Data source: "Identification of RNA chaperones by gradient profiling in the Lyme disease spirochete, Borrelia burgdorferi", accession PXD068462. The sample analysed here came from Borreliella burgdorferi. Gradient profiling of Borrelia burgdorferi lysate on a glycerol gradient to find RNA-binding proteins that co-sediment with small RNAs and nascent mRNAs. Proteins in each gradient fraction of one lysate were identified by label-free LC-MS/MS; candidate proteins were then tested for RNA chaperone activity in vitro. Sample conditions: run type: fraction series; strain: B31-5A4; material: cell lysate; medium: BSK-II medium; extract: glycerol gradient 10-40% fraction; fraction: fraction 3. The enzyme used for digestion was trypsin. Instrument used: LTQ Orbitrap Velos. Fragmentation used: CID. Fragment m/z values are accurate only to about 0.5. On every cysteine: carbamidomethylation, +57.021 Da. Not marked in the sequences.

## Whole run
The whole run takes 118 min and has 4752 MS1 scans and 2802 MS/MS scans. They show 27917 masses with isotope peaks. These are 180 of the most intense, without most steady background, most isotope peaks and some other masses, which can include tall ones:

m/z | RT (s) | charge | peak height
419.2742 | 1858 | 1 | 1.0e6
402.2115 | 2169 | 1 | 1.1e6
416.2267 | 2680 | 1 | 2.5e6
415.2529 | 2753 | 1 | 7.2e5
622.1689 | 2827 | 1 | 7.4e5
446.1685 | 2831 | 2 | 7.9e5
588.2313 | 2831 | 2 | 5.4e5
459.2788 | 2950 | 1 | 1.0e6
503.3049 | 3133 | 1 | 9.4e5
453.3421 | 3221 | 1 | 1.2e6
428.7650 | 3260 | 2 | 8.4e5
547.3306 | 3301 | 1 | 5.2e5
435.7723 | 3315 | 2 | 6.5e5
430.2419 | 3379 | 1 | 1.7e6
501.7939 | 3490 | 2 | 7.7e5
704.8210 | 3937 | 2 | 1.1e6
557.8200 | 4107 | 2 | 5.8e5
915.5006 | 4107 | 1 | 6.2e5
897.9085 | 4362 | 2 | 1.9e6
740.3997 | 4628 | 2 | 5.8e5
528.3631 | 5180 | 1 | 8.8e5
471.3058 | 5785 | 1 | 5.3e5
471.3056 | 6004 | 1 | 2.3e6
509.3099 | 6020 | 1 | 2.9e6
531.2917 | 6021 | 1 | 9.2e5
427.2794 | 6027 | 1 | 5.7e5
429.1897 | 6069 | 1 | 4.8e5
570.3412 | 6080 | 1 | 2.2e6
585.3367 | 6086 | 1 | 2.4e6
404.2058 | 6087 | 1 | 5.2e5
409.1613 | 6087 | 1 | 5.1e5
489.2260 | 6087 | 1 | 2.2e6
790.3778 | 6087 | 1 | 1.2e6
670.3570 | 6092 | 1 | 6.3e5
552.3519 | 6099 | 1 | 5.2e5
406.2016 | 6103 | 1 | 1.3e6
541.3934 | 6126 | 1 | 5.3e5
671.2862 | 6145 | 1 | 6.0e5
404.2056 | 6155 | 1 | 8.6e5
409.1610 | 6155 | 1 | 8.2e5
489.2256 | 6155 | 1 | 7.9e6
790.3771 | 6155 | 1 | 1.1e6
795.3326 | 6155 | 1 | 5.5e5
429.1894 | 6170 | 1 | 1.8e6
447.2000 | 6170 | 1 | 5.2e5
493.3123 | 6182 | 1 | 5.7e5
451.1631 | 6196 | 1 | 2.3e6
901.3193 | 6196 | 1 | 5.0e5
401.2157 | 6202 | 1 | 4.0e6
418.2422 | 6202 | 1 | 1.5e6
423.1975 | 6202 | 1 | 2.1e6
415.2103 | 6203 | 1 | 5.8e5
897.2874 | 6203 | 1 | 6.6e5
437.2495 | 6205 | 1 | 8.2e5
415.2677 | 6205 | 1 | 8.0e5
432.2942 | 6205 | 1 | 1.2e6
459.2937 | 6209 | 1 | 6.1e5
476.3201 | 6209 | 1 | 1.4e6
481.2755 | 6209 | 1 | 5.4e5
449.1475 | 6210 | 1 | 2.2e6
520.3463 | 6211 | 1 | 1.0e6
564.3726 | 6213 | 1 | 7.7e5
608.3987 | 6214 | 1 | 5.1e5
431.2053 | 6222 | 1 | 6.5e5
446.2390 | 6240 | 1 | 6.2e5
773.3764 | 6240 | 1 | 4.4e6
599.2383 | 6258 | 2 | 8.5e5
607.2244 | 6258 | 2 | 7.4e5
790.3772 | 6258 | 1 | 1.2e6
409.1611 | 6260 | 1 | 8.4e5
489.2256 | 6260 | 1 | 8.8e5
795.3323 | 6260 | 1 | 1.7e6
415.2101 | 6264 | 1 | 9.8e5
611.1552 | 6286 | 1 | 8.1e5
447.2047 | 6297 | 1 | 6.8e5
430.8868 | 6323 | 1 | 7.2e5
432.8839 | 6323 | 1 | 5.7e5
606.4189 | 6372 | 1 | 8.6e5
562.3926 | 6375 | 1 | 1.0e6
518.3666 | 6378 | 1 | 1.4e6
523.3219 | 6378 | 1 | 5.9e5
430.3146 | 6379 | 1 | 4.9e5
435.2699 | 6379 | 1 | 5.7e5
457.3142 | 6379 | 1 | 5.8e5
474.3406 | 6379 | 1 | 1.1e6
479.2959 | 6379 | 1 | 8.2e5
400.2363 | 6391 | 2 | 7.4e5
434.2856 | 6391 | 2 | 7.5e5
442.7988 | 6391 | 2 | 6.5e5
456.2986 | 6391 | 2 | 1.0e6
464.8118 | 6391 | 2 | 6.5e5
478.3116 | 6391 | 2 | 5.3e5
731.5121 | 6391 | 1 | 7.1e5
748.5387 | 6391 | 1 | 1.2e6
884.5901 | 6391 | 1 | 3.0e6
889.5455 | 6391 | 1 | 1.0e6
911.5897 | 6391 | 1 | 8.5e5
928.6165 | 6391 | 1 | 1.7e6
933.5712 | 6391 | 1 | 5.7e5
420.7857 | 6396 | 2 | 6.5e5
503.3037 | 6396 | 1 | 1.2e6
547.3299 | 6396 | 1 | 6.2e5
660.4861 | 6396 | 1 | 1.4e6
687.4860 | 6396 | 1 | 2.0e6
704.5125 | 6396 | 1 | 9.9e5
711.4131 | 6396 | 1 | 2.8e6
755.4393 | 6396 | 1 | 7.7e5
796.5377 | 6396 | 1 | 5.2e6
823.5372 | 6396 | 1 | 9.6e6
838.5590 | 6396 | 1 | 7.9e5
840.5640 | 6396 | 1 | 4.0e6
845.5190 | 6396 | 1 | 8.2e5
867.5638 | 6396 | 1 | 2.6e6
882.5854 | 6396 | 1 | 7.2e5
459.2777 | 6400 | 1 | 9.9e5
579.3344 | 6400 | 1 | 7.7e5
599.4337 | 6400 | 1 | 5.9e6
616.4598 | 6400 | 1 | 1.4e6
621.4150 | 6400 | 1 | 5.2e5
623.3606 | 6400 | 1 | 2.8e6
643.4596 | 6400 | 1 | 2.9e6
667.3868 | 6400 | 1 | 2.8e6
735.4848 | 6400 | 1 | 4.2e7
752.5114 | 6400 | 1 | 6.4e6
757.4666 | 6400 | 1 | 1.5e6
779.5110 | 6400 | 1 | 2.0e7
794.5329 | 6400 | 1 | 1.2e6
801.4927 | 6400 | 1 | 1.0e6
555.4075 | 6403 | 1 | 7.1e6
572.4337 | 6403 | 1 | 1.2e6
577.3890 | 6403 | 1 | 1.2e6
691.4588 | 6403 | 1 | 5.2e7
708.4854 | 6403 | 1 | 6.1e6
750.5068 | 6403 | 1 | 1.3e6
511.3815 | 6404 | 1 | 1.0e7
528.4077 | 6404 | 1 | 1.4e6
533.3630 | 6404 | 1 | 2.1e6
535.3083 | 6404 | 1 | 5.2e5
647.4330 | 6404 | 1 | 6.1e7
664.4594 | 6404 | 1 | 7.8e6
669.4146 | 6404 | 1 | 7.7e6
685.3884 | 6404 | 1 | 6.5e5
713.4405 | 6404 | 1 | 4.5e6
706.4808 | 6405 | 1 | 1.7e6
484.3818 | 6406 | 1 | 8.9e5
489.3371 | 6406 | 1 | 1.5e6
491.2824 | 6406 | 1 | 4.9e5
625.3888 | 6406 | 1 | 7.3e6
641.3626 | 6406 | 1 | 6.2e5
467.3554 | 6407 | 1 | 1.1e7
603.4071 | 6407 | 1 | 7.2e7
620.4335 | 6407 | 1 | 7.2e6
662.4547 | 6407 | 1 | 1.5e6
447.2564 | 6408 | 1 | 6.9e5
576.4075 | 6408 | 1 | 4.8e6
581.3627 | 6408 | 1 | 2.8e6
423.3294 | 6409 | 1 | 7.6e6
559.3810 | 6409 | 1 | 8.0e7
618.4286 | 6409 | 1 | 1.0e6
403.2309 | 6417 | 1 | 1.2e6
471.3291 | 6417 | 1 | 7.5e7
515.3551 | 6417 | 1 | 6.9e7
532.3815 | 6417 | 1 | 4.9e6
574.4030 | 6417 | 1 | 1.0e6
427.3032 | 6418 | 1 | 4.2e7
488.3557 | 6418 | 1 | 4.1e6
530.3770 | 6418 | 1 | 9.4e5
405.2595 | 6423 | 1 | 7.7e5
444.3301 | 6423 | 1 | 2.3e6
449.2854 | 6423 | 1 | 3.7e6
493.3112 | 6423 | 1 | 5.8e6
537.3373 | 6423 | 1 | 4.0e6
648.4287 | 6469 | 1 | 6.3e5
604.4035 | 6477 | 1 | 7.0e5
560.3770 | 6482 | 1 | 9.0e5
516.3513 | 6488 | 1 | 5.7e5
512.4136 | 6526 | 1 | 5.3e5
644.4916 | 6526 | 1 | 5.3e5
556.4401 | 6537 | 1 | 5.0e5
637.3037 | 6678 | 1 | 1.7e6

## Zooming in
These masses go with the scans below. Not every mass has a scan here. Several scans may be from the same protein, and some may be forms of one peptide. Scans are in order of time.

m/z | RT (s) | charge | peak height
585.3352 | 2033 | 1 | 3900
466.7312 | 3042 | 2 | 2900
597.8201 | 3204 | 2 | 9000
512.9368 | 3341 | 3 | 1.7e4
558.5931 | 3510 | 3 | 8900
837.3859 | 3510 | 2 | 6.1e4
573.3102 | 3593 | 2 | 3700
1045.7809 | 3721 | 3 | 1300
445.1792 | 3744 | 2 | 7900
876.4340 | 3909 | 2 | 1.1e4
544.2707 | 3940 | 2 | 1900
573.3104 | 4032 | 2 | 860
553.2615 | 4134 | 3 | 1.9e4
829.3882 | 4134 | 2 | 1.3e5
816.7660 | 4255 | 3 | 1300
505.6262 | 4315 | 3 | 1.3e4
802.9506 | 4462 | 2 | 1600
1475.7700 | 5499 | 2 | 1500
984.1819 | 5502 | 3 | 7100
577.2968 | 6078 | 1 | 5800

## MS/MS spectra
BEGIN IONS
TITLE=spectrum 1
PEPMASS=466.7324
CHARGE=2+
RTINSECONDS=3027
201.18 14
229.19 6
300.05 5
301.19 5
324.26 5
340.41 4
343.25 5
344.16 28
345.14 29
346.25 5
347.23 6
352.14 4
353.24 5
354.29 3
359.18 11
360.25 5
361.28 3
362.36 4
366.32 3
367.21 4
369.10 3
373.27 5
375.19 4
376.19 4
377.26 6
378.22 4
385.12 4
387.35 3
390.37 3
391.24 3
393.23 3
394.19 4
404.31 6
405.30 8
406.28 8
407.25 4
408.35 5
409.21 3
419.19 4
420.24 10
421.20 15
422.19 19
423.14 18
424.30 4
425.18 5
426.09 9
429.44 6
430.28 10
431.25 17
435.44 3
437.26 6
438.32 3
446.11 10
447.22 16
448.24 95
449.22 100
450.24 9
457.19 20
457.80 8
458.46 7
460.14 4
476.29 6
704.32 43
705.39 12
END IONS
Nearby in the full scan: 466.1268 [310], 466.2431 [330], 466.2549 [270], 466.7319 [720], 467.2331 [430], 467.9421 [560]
Assigned peaks: 377.26 (y3 +DDK); 476.29 (y4 +V); 704.32 (y6 +DI); 229.19 (b2 +DI); 344.16 (b3 +D); 457.19 (b4 +I); 359.18 (y3-H2O); 201.18 (a2); 705.39 (y6 13C)
Top candidate: DIDIVDDK
P(correct): 0.70
Protein: Single-stranded DNA-binding protein (ssb, O51141), if the peptide is right

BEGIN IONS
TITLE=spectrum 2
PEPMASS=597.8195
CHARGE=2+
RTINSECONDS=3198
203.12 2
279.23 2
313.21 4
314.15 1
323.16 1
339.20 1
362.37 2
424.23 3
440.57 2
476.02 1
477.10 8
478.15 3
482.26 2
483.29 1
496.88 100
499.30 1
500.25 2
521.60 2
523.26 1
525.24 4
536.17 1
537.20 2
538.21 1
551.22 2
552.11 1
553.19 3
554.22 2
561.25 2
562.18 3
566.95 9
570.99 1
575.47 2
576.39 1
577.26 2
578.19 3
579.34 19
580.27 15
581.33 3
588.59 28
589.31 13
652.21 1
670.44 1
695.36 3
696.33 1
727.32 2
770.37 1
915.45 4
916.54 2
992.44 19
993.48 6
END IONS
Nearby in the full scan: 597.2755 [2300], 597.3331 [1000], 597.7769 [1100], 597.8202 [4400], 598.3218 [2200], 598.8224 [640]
Assigned peaks: 362.37 (y3 +TNK); 525.24 (y4 +Y); 695.36 (y6 +VA); 992.44 (y9 +PSI); 496.88 (y9++); 203.12 (b2 +TT); 578.19 (y5-H2O); 579.34 (y5-NH3); 482.26 (b5-H2O); 588.59 (precursor-H2O++); 696.33 (y6 13C); 993.48 (y9 13C)
Top candidate: TTPSIVAYTNK
P(correct): 0.90
Protein: Chaperone protein DnaK (dnaK, P0C922)

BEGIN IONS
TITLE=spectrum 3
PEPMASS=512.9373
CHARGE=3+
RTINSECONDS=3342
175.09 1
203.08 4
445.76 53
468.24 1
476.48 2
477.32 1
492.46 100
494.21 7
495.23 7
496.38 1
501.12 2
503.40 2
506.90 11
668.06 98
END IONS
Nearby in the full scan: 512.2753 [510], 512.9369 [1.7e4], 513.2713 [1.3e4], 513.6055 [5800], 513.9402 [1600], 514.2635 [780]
Assigned peaks: 668.06 (y12++); 445.76 (y12+++); 203.08 (b2 +TT); 506.90 (precursor-H2O+++)
Top candidate: TTPSIVAYTNKGER
P(correct): 0.60
Protein: Chaperone protein DnaK (dnaK, P0C922), if the peptide is right

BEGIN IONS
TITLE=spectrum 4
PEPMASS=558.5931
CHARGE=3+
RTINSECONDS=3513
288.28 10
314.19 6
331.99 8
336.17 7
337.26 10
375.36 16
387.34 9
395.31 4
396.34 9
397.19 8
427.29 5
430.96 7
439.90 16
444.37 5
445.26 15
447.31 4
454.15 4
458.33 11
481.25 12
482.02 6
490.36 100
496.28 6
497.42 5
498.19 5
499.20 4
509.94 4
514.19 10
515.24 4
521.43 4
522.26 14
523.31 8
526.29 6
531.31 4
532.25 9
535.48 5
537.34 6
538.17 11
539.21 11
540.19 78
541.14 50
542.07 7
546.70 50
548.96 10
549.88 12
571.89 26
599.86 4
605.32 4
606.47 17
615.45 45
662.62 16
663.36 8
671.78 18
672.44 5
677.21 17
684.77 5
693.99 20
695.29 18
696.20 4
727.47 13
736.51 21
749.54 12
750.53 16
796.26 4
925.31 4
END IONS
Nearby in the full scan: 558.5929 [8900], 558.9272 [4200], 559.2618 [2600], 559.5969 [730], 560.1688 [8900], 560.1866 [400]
Assigned peaks: 288.28 (y2 +LR); 387.34 (y3 +V); 458.33 (y4 +A); 605.32 (y5 +M(ox)); 749.54 (y7 +SG); 375.36 (y7++); 439.90 (y8++ +E); 490.36 (y9++ +T); 571.89 (y10++ +Y); 615.45 (y11++ +S); 671.78 (y12++ +L); 736.51 (y13++ +E); 445.26 (b4); 532.25 (b5 +S); 695.29 (b6 +Y); 796.26 (b7 +T); 925.31 (b8 +E); 693.99 (b13++); 750.53 (b14++ +L); 606.47 (y11-H2O++); 314.19 (b3-H2O); 427.29 (b4-H2O); 514.19 (b5-H2O); 515.24 (b5-H2O 13C); 696.20 (b6 13C)
Top candidate: DSELSYTESGM(ox)AVLR
P(correct): 0.99
Protein: Single-stranded DNA-binding protein (ssb, O51141)

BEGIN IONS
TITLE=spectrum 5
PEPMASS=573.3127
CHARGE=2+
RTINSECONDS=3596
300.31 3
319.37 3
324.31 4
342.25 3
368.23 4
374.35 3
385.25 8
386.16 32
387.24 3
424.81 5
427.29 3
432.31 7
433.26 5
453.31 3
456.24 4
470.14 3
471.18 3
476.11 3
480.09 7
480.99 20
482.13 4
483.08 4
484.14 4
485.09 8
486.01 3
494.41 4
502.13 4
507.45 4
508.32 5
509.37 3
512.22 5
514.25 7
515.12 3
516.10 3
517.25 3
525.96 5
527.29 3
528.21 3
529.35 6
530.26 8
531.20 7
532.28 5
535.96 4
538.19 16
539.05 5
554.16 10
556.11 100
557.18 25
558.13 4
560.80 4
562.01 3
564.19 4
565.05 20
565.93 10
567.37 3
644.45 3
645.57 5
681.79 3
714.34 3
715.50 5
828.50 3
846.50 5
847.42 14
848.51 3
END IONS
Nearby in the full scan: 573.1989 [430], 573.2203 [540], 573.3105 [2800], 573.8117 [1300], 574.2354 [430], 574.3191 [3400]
Assigned peaks: 432.31 (y4); 644.45 (y6 +LV); 846.50 (y8 +N(deam)S); 538.19 (y10++ +DI); 300.31 (b3 +ADI); 828.50 (y8-H2O)
Top candidate: ADIN(deam)SLVLSGR
P(correct): 0.90
Protein: Single-stranded DNA-binding protein (ssb, O51141)

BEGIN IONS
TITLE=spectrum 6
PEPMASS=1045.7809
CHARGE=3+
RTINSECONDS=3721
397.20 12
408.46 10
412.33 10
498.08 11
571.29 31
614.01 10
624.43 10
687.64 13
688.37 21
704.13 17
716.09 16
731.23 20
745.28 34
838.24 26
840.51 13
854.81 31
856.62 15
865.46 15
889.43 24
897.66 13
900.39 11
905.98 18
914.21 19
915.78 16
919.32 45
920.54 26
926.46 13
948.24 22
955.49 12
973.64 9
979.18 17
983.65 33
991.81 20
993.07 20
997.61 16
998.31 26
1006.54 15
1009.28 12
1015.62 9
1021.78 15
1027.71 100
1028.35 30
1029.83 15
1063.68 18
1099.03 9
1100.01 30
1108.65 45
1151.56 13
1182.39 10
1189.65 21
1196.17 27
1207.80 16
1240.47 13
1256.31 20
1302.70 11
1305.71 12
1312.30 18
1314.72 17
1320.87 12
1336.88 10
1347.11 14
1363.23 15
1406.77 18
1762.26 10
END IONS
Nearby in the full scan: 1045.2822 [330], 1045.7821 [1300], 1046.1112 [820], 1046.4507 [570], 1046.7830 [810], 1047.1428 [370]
Assigned peaks: 624.43 (y5); 919.32 (y8 +PVV); 1006.54 (y9 +S); 1063.68 (y10 +G); 1207.80 (y12 +GS); 1406.77 (y14 +AQ); 704.13 (y14++); 897.66 (y17++ +CQV); 1029.83 (y19++ +YT); 1151.56 (y21++ +DE); 1320.87 (y24++ +NSH); 1240.47 (b10); 900.39 (b15++); 993.07 (b17++ +QG); 1108.65 (b20++ +SGS); 1256.31 (b23++ +PVV); 1189.65 (y12-H2O); 955.49 (b16-H2O++); 1027.71 (b18-H2O++); 948.24 (b8 or y18++)
Top candidate: SDEYNSHDEYTCQVAQGSGSPVVQSFSR with an M+1 precursor
P(correct): 0.75
Other candidates: SDEYNSHDEYTCQ(deam)VAQGSGSPVVQSFSR (confidence 0.05); SDEYNSHDEYTCQVAQ(deam)GSGSPVVQSFSR (confidence 0.05)

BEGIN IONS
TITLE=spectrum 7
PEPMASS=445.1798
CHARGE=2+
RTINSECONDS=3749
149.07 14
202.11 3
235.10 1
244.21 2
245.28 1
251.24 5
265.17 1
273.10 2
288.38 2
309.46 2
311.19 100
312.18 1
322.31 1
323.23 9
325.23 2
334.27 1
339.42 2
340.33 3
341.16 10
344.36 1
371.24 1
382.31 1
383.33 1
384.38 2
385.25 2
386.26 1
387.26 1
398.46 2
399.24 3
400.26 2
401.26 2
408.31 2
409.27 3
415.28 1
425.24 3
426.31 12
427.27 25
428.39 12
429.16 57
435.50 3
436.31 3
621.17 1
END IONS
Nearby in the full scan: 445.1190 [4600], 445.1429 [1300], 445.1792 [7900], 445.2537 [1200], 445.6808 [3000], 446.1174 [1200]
Assigned peaks: none
Top candidate: unidentified

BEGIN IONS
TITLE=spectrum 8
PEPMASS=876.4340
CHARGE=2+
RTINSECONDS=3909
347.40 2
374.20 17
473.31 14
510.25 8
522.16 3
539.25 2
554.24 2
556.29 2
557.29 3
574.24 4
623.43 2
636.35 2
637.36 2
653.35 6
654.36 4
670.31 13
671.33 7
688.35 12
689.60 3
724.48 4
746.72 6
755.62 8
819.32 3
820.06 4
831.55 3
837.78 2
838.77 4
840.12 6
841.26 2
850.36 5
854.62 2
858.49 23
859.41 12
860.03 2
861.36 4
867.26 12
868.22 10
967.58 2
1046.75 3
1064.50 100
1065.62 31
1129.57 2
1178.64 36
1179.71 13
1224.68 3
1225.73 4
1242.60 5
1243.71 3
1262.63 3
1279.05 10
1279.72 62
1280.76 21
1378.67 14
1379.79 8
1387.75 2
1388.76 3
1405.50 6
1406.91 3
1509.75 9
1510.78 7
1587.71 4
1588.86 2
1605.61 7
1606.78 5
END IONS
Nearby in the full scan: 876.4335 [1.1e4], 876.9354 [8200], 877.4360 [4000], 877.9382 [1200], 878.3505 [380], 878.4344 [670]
Assigned peaks: 347.40 (y3 +SIK); 510.25 (y4 +Y); 623.43 (y5 +I); 724.48 (y6 +T); 967.58 (y8 +EN); 1064.50 (y9 +P); 1178.64 (y10 +N); 1279.72 (y11 +T); 1378.67 (y12 +V); 1509.75 (y13 +M); 755.62 (y13++); 374.20 (b3 +NQM); 473.31 (b4 +V); 574.24 (b5 +T); 688.35 (b6 +N); 1129.57 (b10); 1242.60 (b11 +I); 1405.50 (b12 +Y); 1605.61 (b14 +SI); 1262.63 (y11-NH3); 556.29 (b5-H2O); 557.29 (b5-NH3); 670.31 (b6-H2O); 1224.68 (b11-H2O); 1387.75 (b12-H2O); 1388.76 (b12-NH3); 1587.71 (b14-H2O); 867.26 (precursor-H2O++); 1065.62 (y9 13C); 1179.71 (y10 13C); 1243.71 (b11 13C); 1280.76 (y11 13C); 1379.79 (y12 13C); 1510.78 (y13 13C); 1606.78 (b14 13C)
Top candidate: NQMVTNPENTIYSIK
P(correct): 0.99
Protein: Chaperone protein DnaK (dnaK, P0C922)

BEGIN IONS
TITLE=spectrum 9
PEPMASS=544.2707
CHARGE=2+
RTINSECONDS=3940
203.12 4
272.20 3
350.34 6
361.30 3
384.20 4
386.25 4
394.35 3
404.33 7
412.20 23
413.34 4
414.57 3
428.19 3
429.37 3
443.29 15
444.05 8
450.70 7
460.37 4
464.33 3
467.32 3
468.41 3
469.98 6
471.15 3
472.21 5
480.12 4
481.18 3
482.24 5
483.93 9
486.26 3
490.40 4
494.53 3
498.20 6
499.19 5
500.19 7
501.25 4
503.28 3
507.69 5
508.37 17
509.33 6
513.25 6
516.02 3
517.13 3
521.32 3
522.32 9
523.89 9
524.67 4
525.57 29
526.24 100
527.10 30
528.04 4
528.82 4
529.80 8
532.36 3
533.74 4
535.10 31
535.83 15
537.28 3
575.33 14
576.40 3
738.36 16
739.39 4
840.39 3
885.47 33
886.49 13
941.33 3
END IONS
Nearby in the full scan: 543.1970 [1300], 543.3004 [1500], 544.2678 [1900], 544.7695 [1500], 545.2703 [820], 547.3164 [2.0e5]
Assigned peaks: 361.30 (y3 +ITK); 460.37 (y4 +V); 575.33 (y5 +D); 738.36 (y6 +Y); 885.47 (y7 +F); 203.12 (b2 +SD); 513.25 (b4 +FY); 840.39 (b7 +DVI); 941.33 (b8 +T); 443.29 (y4-NH3 or y7++); 535.10 (precursor-H2O++); 576.40 (y5 13C); 739.39 (y6 13C); 886.49 (y7 13C)
Top candidate: SDFYDVITK
P(correct): 0.98
Protein: Lipoprotein, putative (BB_H37, O50692)

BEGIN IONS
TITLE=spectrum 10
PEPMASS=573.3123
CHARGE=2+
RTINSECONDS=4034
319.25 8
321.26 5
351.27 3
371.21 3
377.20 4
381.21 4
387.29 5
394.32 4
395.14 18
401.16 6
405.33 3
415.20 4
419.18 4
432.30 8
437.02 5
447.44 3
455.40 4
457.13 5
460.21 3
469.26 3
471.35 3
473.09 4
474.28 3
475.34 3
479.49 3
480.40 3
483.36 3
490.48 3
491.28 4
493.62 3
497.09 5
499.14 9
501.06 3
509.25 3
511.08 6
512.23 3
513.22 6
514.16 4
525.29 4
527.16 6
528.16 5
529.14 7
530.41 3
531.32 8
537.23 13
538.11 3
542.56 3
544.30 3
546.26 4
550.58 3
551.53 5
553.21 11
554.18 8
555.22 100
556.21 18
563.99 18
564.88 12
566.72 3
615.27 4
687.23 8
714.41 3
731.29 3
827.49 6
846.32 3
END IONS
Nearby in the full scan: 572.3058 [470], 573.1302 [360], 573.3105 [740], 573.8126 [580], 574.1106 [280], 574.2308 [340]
Assigned peaks: 319.25 (y3 +SGR); 432.30 (y4 +L); 531.32 (y5 +V); 615.27 (b6); 827.49 (b8 +VL); 387.29 (a4)
Top candidate: ADIN(deam)SLVLSGR
P(correct): 0.95
Protein: Single-stranded DNA-binding protein (ssb, O51141)

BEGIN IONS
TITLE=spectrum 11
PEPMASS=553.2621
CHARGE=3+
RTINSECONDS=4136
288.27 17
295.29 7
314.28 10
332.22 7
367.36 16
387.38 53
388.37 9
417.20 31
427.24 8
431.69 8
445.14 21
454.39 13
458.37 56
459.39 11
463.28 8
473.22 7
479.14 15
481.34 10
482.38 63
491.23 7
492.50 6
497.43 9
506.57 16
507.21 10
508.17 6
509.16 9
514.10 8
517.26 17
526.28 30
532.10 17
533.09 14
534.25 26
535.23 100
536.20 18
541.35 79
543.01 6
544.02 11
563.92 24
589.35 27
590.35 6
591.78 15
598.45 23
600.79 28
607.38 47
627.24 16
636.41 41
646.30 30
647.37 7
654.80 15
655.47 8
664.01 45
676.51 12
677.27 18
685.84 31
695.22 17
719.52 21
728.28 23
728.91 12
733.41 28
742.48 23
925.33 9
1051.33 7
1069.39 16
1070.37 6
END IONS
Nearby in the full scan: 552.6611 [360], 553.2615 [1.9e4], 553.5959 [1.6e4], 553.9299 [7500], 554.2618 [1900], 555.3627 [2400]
Compared with scan 4, this peptide measures about 15.99 Da lighter. Recurring here: scan 4's b4, b5, b6, b8, y2, y3 and y4. Shifted by that mass, divided by the ion's charge: scan 4's b13++ to 685.84, b14++ to 742.48, y5 to 589.35, y7 to 733.41, y7++ to 367.36.
Assigned peaks: 288.27 (y2 +LR); 387.38 (y3 +V); 458.37 (y4 +A); 589.35 (y5 +M); 295.29 (y5++); 646.30 (y6 +G); 733.41 (y7 +S); 367.36 (y7++); 431.69 (y8++ +E); 482.38 (y9++ +T); 563.92 (y10++ +Y); 607.38 (y11++ +S); 664.01 (y12++ +L); 728.28 (y13++ +E); 332.22 (b3 +DSE); 445.14 (b4 +L); 532.10 (b5 +S); 695.22 (b6 +Y); 925.33 (b8 +TE); 463.28 (b8++); 506.57 (b9++ +S); 1069.39 (b10 +G); 535.23 (b10++); 600.79 (b11++ +M); 636.41 (b12++ +A); 685.84 (b13++ +V); 742.48 (b14++ +L); 473.22 (y9-H2O++); 427.24 (b4-H2O); 514.10 (b5-H2O); 454.39 (b8-H2O++); 1051.33 (b10-H2O); 526.28 (b10-H2O++); 591.78 (b11-H2O++); 388.37 (y3 13C); 459.39 (y4 13C); 590.35 (y5 13C); 647.37 (y6 13C); 1070.37 (b10 13C)
Top candidate: DSELSYTESGMAVLR
P(correct): 0.99
Protein: Single-stranded DNA-binding protein (ssb, O51141)

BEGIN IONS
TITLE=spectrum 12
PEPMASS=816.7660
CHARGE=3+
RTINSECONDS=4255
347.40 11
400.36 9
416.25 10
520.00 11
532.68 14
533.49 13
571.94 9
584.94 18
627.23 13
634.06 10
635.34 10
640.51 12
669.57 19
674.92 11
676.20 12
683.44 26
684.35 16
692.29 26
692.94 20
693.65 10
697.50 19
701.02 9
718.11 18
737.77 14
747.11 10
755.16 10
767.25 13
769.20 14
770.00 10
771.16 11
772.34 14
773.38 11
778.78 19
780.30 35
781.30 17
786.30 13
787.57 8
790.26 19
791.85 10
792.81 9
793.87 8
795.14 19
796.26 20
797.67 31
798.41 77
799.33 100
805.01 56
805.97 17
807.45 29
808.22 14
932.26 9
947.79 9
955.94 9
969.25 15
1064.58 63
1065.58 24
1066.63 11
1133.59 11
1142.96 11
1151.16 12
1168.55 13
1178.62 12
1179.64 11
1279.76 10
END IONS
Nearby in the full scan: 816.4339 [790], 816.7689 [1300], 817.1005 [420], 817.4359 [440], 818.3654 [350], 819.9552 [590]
Assigned peaks: 347.40 (y3 +SIK); 1064.58 (y9); 1178.62 (y10 +N); 1279.76 (y11 +T); 640.51 (y11++); 1168.55 (b11); 584.94 (b11++); 635.34 (b12++ +T); 692.29 (b13++ +N); 805.01 (b15++ +PE); 1151.16 (b21++); 1065.58 (y9 13C)
Top candidate: LVGQVAKNQMVTNPENTIYSIK with an M+1 precursor
P(correct): 0.35
Protein: Chaperone protein DnaK (dnaK, P0C922), if the peptide is right

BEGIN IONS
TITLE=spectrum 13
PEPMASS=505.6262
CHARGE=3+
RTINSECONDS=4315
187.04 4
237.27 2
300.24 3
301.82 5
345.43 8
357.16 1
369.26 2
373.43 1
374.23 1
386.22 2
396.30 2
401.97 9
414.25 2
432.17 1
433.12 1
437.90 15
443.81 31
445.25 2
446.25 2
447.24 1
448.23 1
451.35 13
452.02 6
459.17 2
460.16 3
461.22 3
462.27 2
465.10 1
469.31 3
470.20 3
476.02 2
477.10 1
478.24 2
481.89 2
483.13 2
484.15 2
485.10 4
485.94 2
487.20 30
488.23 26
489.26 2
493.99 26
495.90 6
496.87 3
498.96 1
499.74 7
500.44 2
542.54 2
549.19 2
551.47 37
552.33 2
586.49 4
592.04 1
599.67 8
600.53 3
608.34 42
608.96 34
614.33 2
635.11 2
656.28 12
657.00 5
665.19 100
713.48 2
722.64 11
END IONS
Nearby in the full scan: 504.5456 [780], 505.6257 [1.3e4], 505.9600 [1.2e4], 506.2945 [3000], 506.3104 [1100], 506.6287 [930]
Assigned peaks: 345.43 (y6++); 401.97 (y7++ +L); 451.35 (y8++ +V); 551.47 (y10++ +SL); 608.34 (y11++ +N); 665.19 (y12++ +I); 443.81 (y12+++); 722.64 (y13++ +D); 187.04 (b2 +AD); 300.24 (b3 +I); 483.13 (b5-H2O); 599.67 (y11-H2O++ or y11-NH3++); 656.28 (y12-H2O++ or y12-NH3++)
Top candidate: ADINSLVLSGRLTR
P(correct): 0.99
Protein: Single-stranded DNA-binding protein (ssb, O51141)

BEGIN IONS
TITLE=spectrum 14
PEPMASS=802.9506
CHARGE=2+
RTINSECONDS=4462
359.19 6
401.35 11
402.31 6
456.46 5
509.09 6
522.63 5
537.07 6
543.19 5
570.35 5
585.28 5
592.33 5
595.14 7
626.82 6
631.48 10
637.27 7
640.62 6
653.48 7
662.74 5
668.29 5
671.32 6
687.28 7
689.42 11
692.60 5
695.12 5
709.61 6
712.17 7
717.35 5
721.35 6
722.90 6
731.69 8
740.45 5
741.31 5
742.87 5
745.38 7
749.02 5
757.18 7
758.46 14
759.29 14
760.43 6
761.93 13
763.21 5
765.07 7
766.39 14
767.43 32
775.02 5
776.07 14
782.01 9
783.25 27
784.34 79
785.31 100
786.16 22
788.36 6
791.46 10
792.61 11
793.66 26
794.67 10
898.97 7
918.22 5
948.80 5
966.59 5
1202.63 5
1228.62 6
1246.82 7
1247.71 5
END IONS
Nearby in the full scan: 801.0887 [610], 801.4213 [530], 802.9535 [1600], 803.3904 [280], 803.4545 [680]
Assigned peaks: none
Top candidate: no confident match

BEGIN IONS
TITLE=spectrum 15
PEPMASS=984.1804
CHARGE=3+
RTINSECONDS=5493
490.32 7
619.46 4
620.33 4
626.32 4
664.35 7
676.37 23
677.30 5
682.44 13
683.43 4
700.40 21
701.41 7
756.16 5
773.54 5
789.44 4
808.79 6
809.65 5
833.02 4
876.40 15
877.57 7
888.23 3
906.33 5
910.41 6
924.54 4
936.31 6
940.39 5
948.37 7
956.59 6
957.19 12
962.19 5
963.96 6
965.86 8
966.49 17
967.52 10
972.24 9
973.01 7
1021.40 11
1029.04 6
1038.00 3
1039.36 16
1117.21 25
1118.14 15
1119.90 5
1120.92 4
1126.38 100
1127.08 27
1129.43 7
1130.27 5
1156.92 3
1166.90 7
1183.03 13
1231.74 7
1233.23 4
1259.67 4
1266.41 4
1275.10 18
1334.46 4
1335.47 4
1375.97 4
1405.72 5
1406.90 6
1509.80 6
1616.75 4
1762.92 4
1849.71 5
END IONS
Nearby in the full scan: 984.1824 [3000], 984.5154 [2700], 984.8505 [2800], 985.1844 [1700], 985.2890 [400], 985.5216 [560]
Assigned peaks: 490.32 (y4); 619.46 (y5 +E); 676.37 (y6 +G); 789.44 (y7 +L); 876.40 (y8 +S); 773.54 (y15++); 1616.75 (y16 +A); 956.59 (y19++ +PVV); 1126.38 (y22++ +PLE); 1183.03 (y23++ +L); 1233.23 (y24++ +T); 700.40 (b7); 910.41 (b9 +PL); 1039.36 (b10 +E); 1405.72 (b14); 1038.00 (b21++); 1166.90 (b24++ +SLG); 1117.21 (y22-H2O++); 682.44 (b7-H2O); 1029.04 (b21-H2O++); 1021.40 (y20++ or b10-H2O); 677.30 (y6 13C); 683.43 (b7-H2O 13C); 701.41 (b7 13C); 877.57 (y8 13C)
Top candidate: GLDVTTLPLEPVVAPSVESAVSLGESNNR
P(correct): 0.90
Protein: Lipoprotein, putative (BB_H37, O50692)

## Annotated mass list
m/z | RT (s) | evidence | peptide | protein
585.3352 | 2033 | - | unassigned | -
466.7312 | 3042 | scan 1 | DIDIVDDK (uncertain) | ssb, if the peptide is right
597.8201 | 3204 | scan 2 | TTPSIVAYTNK | dnaK
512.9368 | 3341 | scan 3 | TTPSIVAYTNKGER (uncertain) | dnaK, if the peptide is right
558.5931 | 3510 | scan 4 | DSELSYTESGM(ox)AVLR | ssb
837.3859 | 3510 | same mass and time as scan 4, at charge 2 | DSELSYTESGM(ox)AVLR | ssb
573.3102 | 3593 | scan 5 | ADIN(deam)SLVLSGR | ssb
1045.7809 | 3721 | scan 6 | SDEYNSHDEYTCQVAQGSGSPVVQSFSR with an M+1 precursor (modification uncertain) | -
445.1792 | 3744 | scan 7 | unassigned | -
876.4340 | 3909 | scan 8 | NQMVTNPENTIYSIK | dnaK
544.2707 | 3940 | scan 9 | SDFYDVITK | Lipoprotein, putative (O50692)
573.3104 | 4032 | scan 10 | ADIN(deam)SLVLSGR | ssb
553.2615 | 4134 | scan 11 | DSELSYTESGMAVLR | ssb
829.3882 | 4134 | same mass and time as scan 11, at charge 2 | DSELSYTESGMAVLR | ssb
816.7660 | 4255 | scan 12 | LVGQVAKNQMVTNPENTIYSIK with an M+1 precursor (only a guess) | dnaK, if the peptide is right
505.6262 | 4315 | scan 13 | ADINSLVLSGRLTR | ssb
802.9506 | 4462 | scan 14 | unassigned | -
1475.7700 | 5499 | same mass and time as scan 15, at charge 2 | GLDVTTLPLEPVVAPSVESAVSLGESNNR | Lipoprotein, putative (O50692)
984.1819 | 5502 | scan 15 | GLDVTTLPLEPVVAPSVESAVSLGESNNR | Lipoprotein, putative (O50692)
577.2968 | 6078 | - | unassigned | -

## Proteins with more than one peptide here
- Scans 2 and 8: 2 peptides of Chaperone protein DnaK (dnaK, P0C922). These scans cover residues 35-45 and 56-70 of its 635 residues. Scans 3 and 12 may belong here too.
- Scans 4, 5, 10, 11 and 13: 3 peptides of Single-stranded DNA-binding protein (ssb, O51141). These scans cover residues 2-30 of its 149 residues. Scan 1 may belong here too.
- Scans 9 and 15: 2 peptides of Lipoprotein, putative (BB_H37, O50692). These scans cover residues 82-110 and 176-184 of its 312 residues.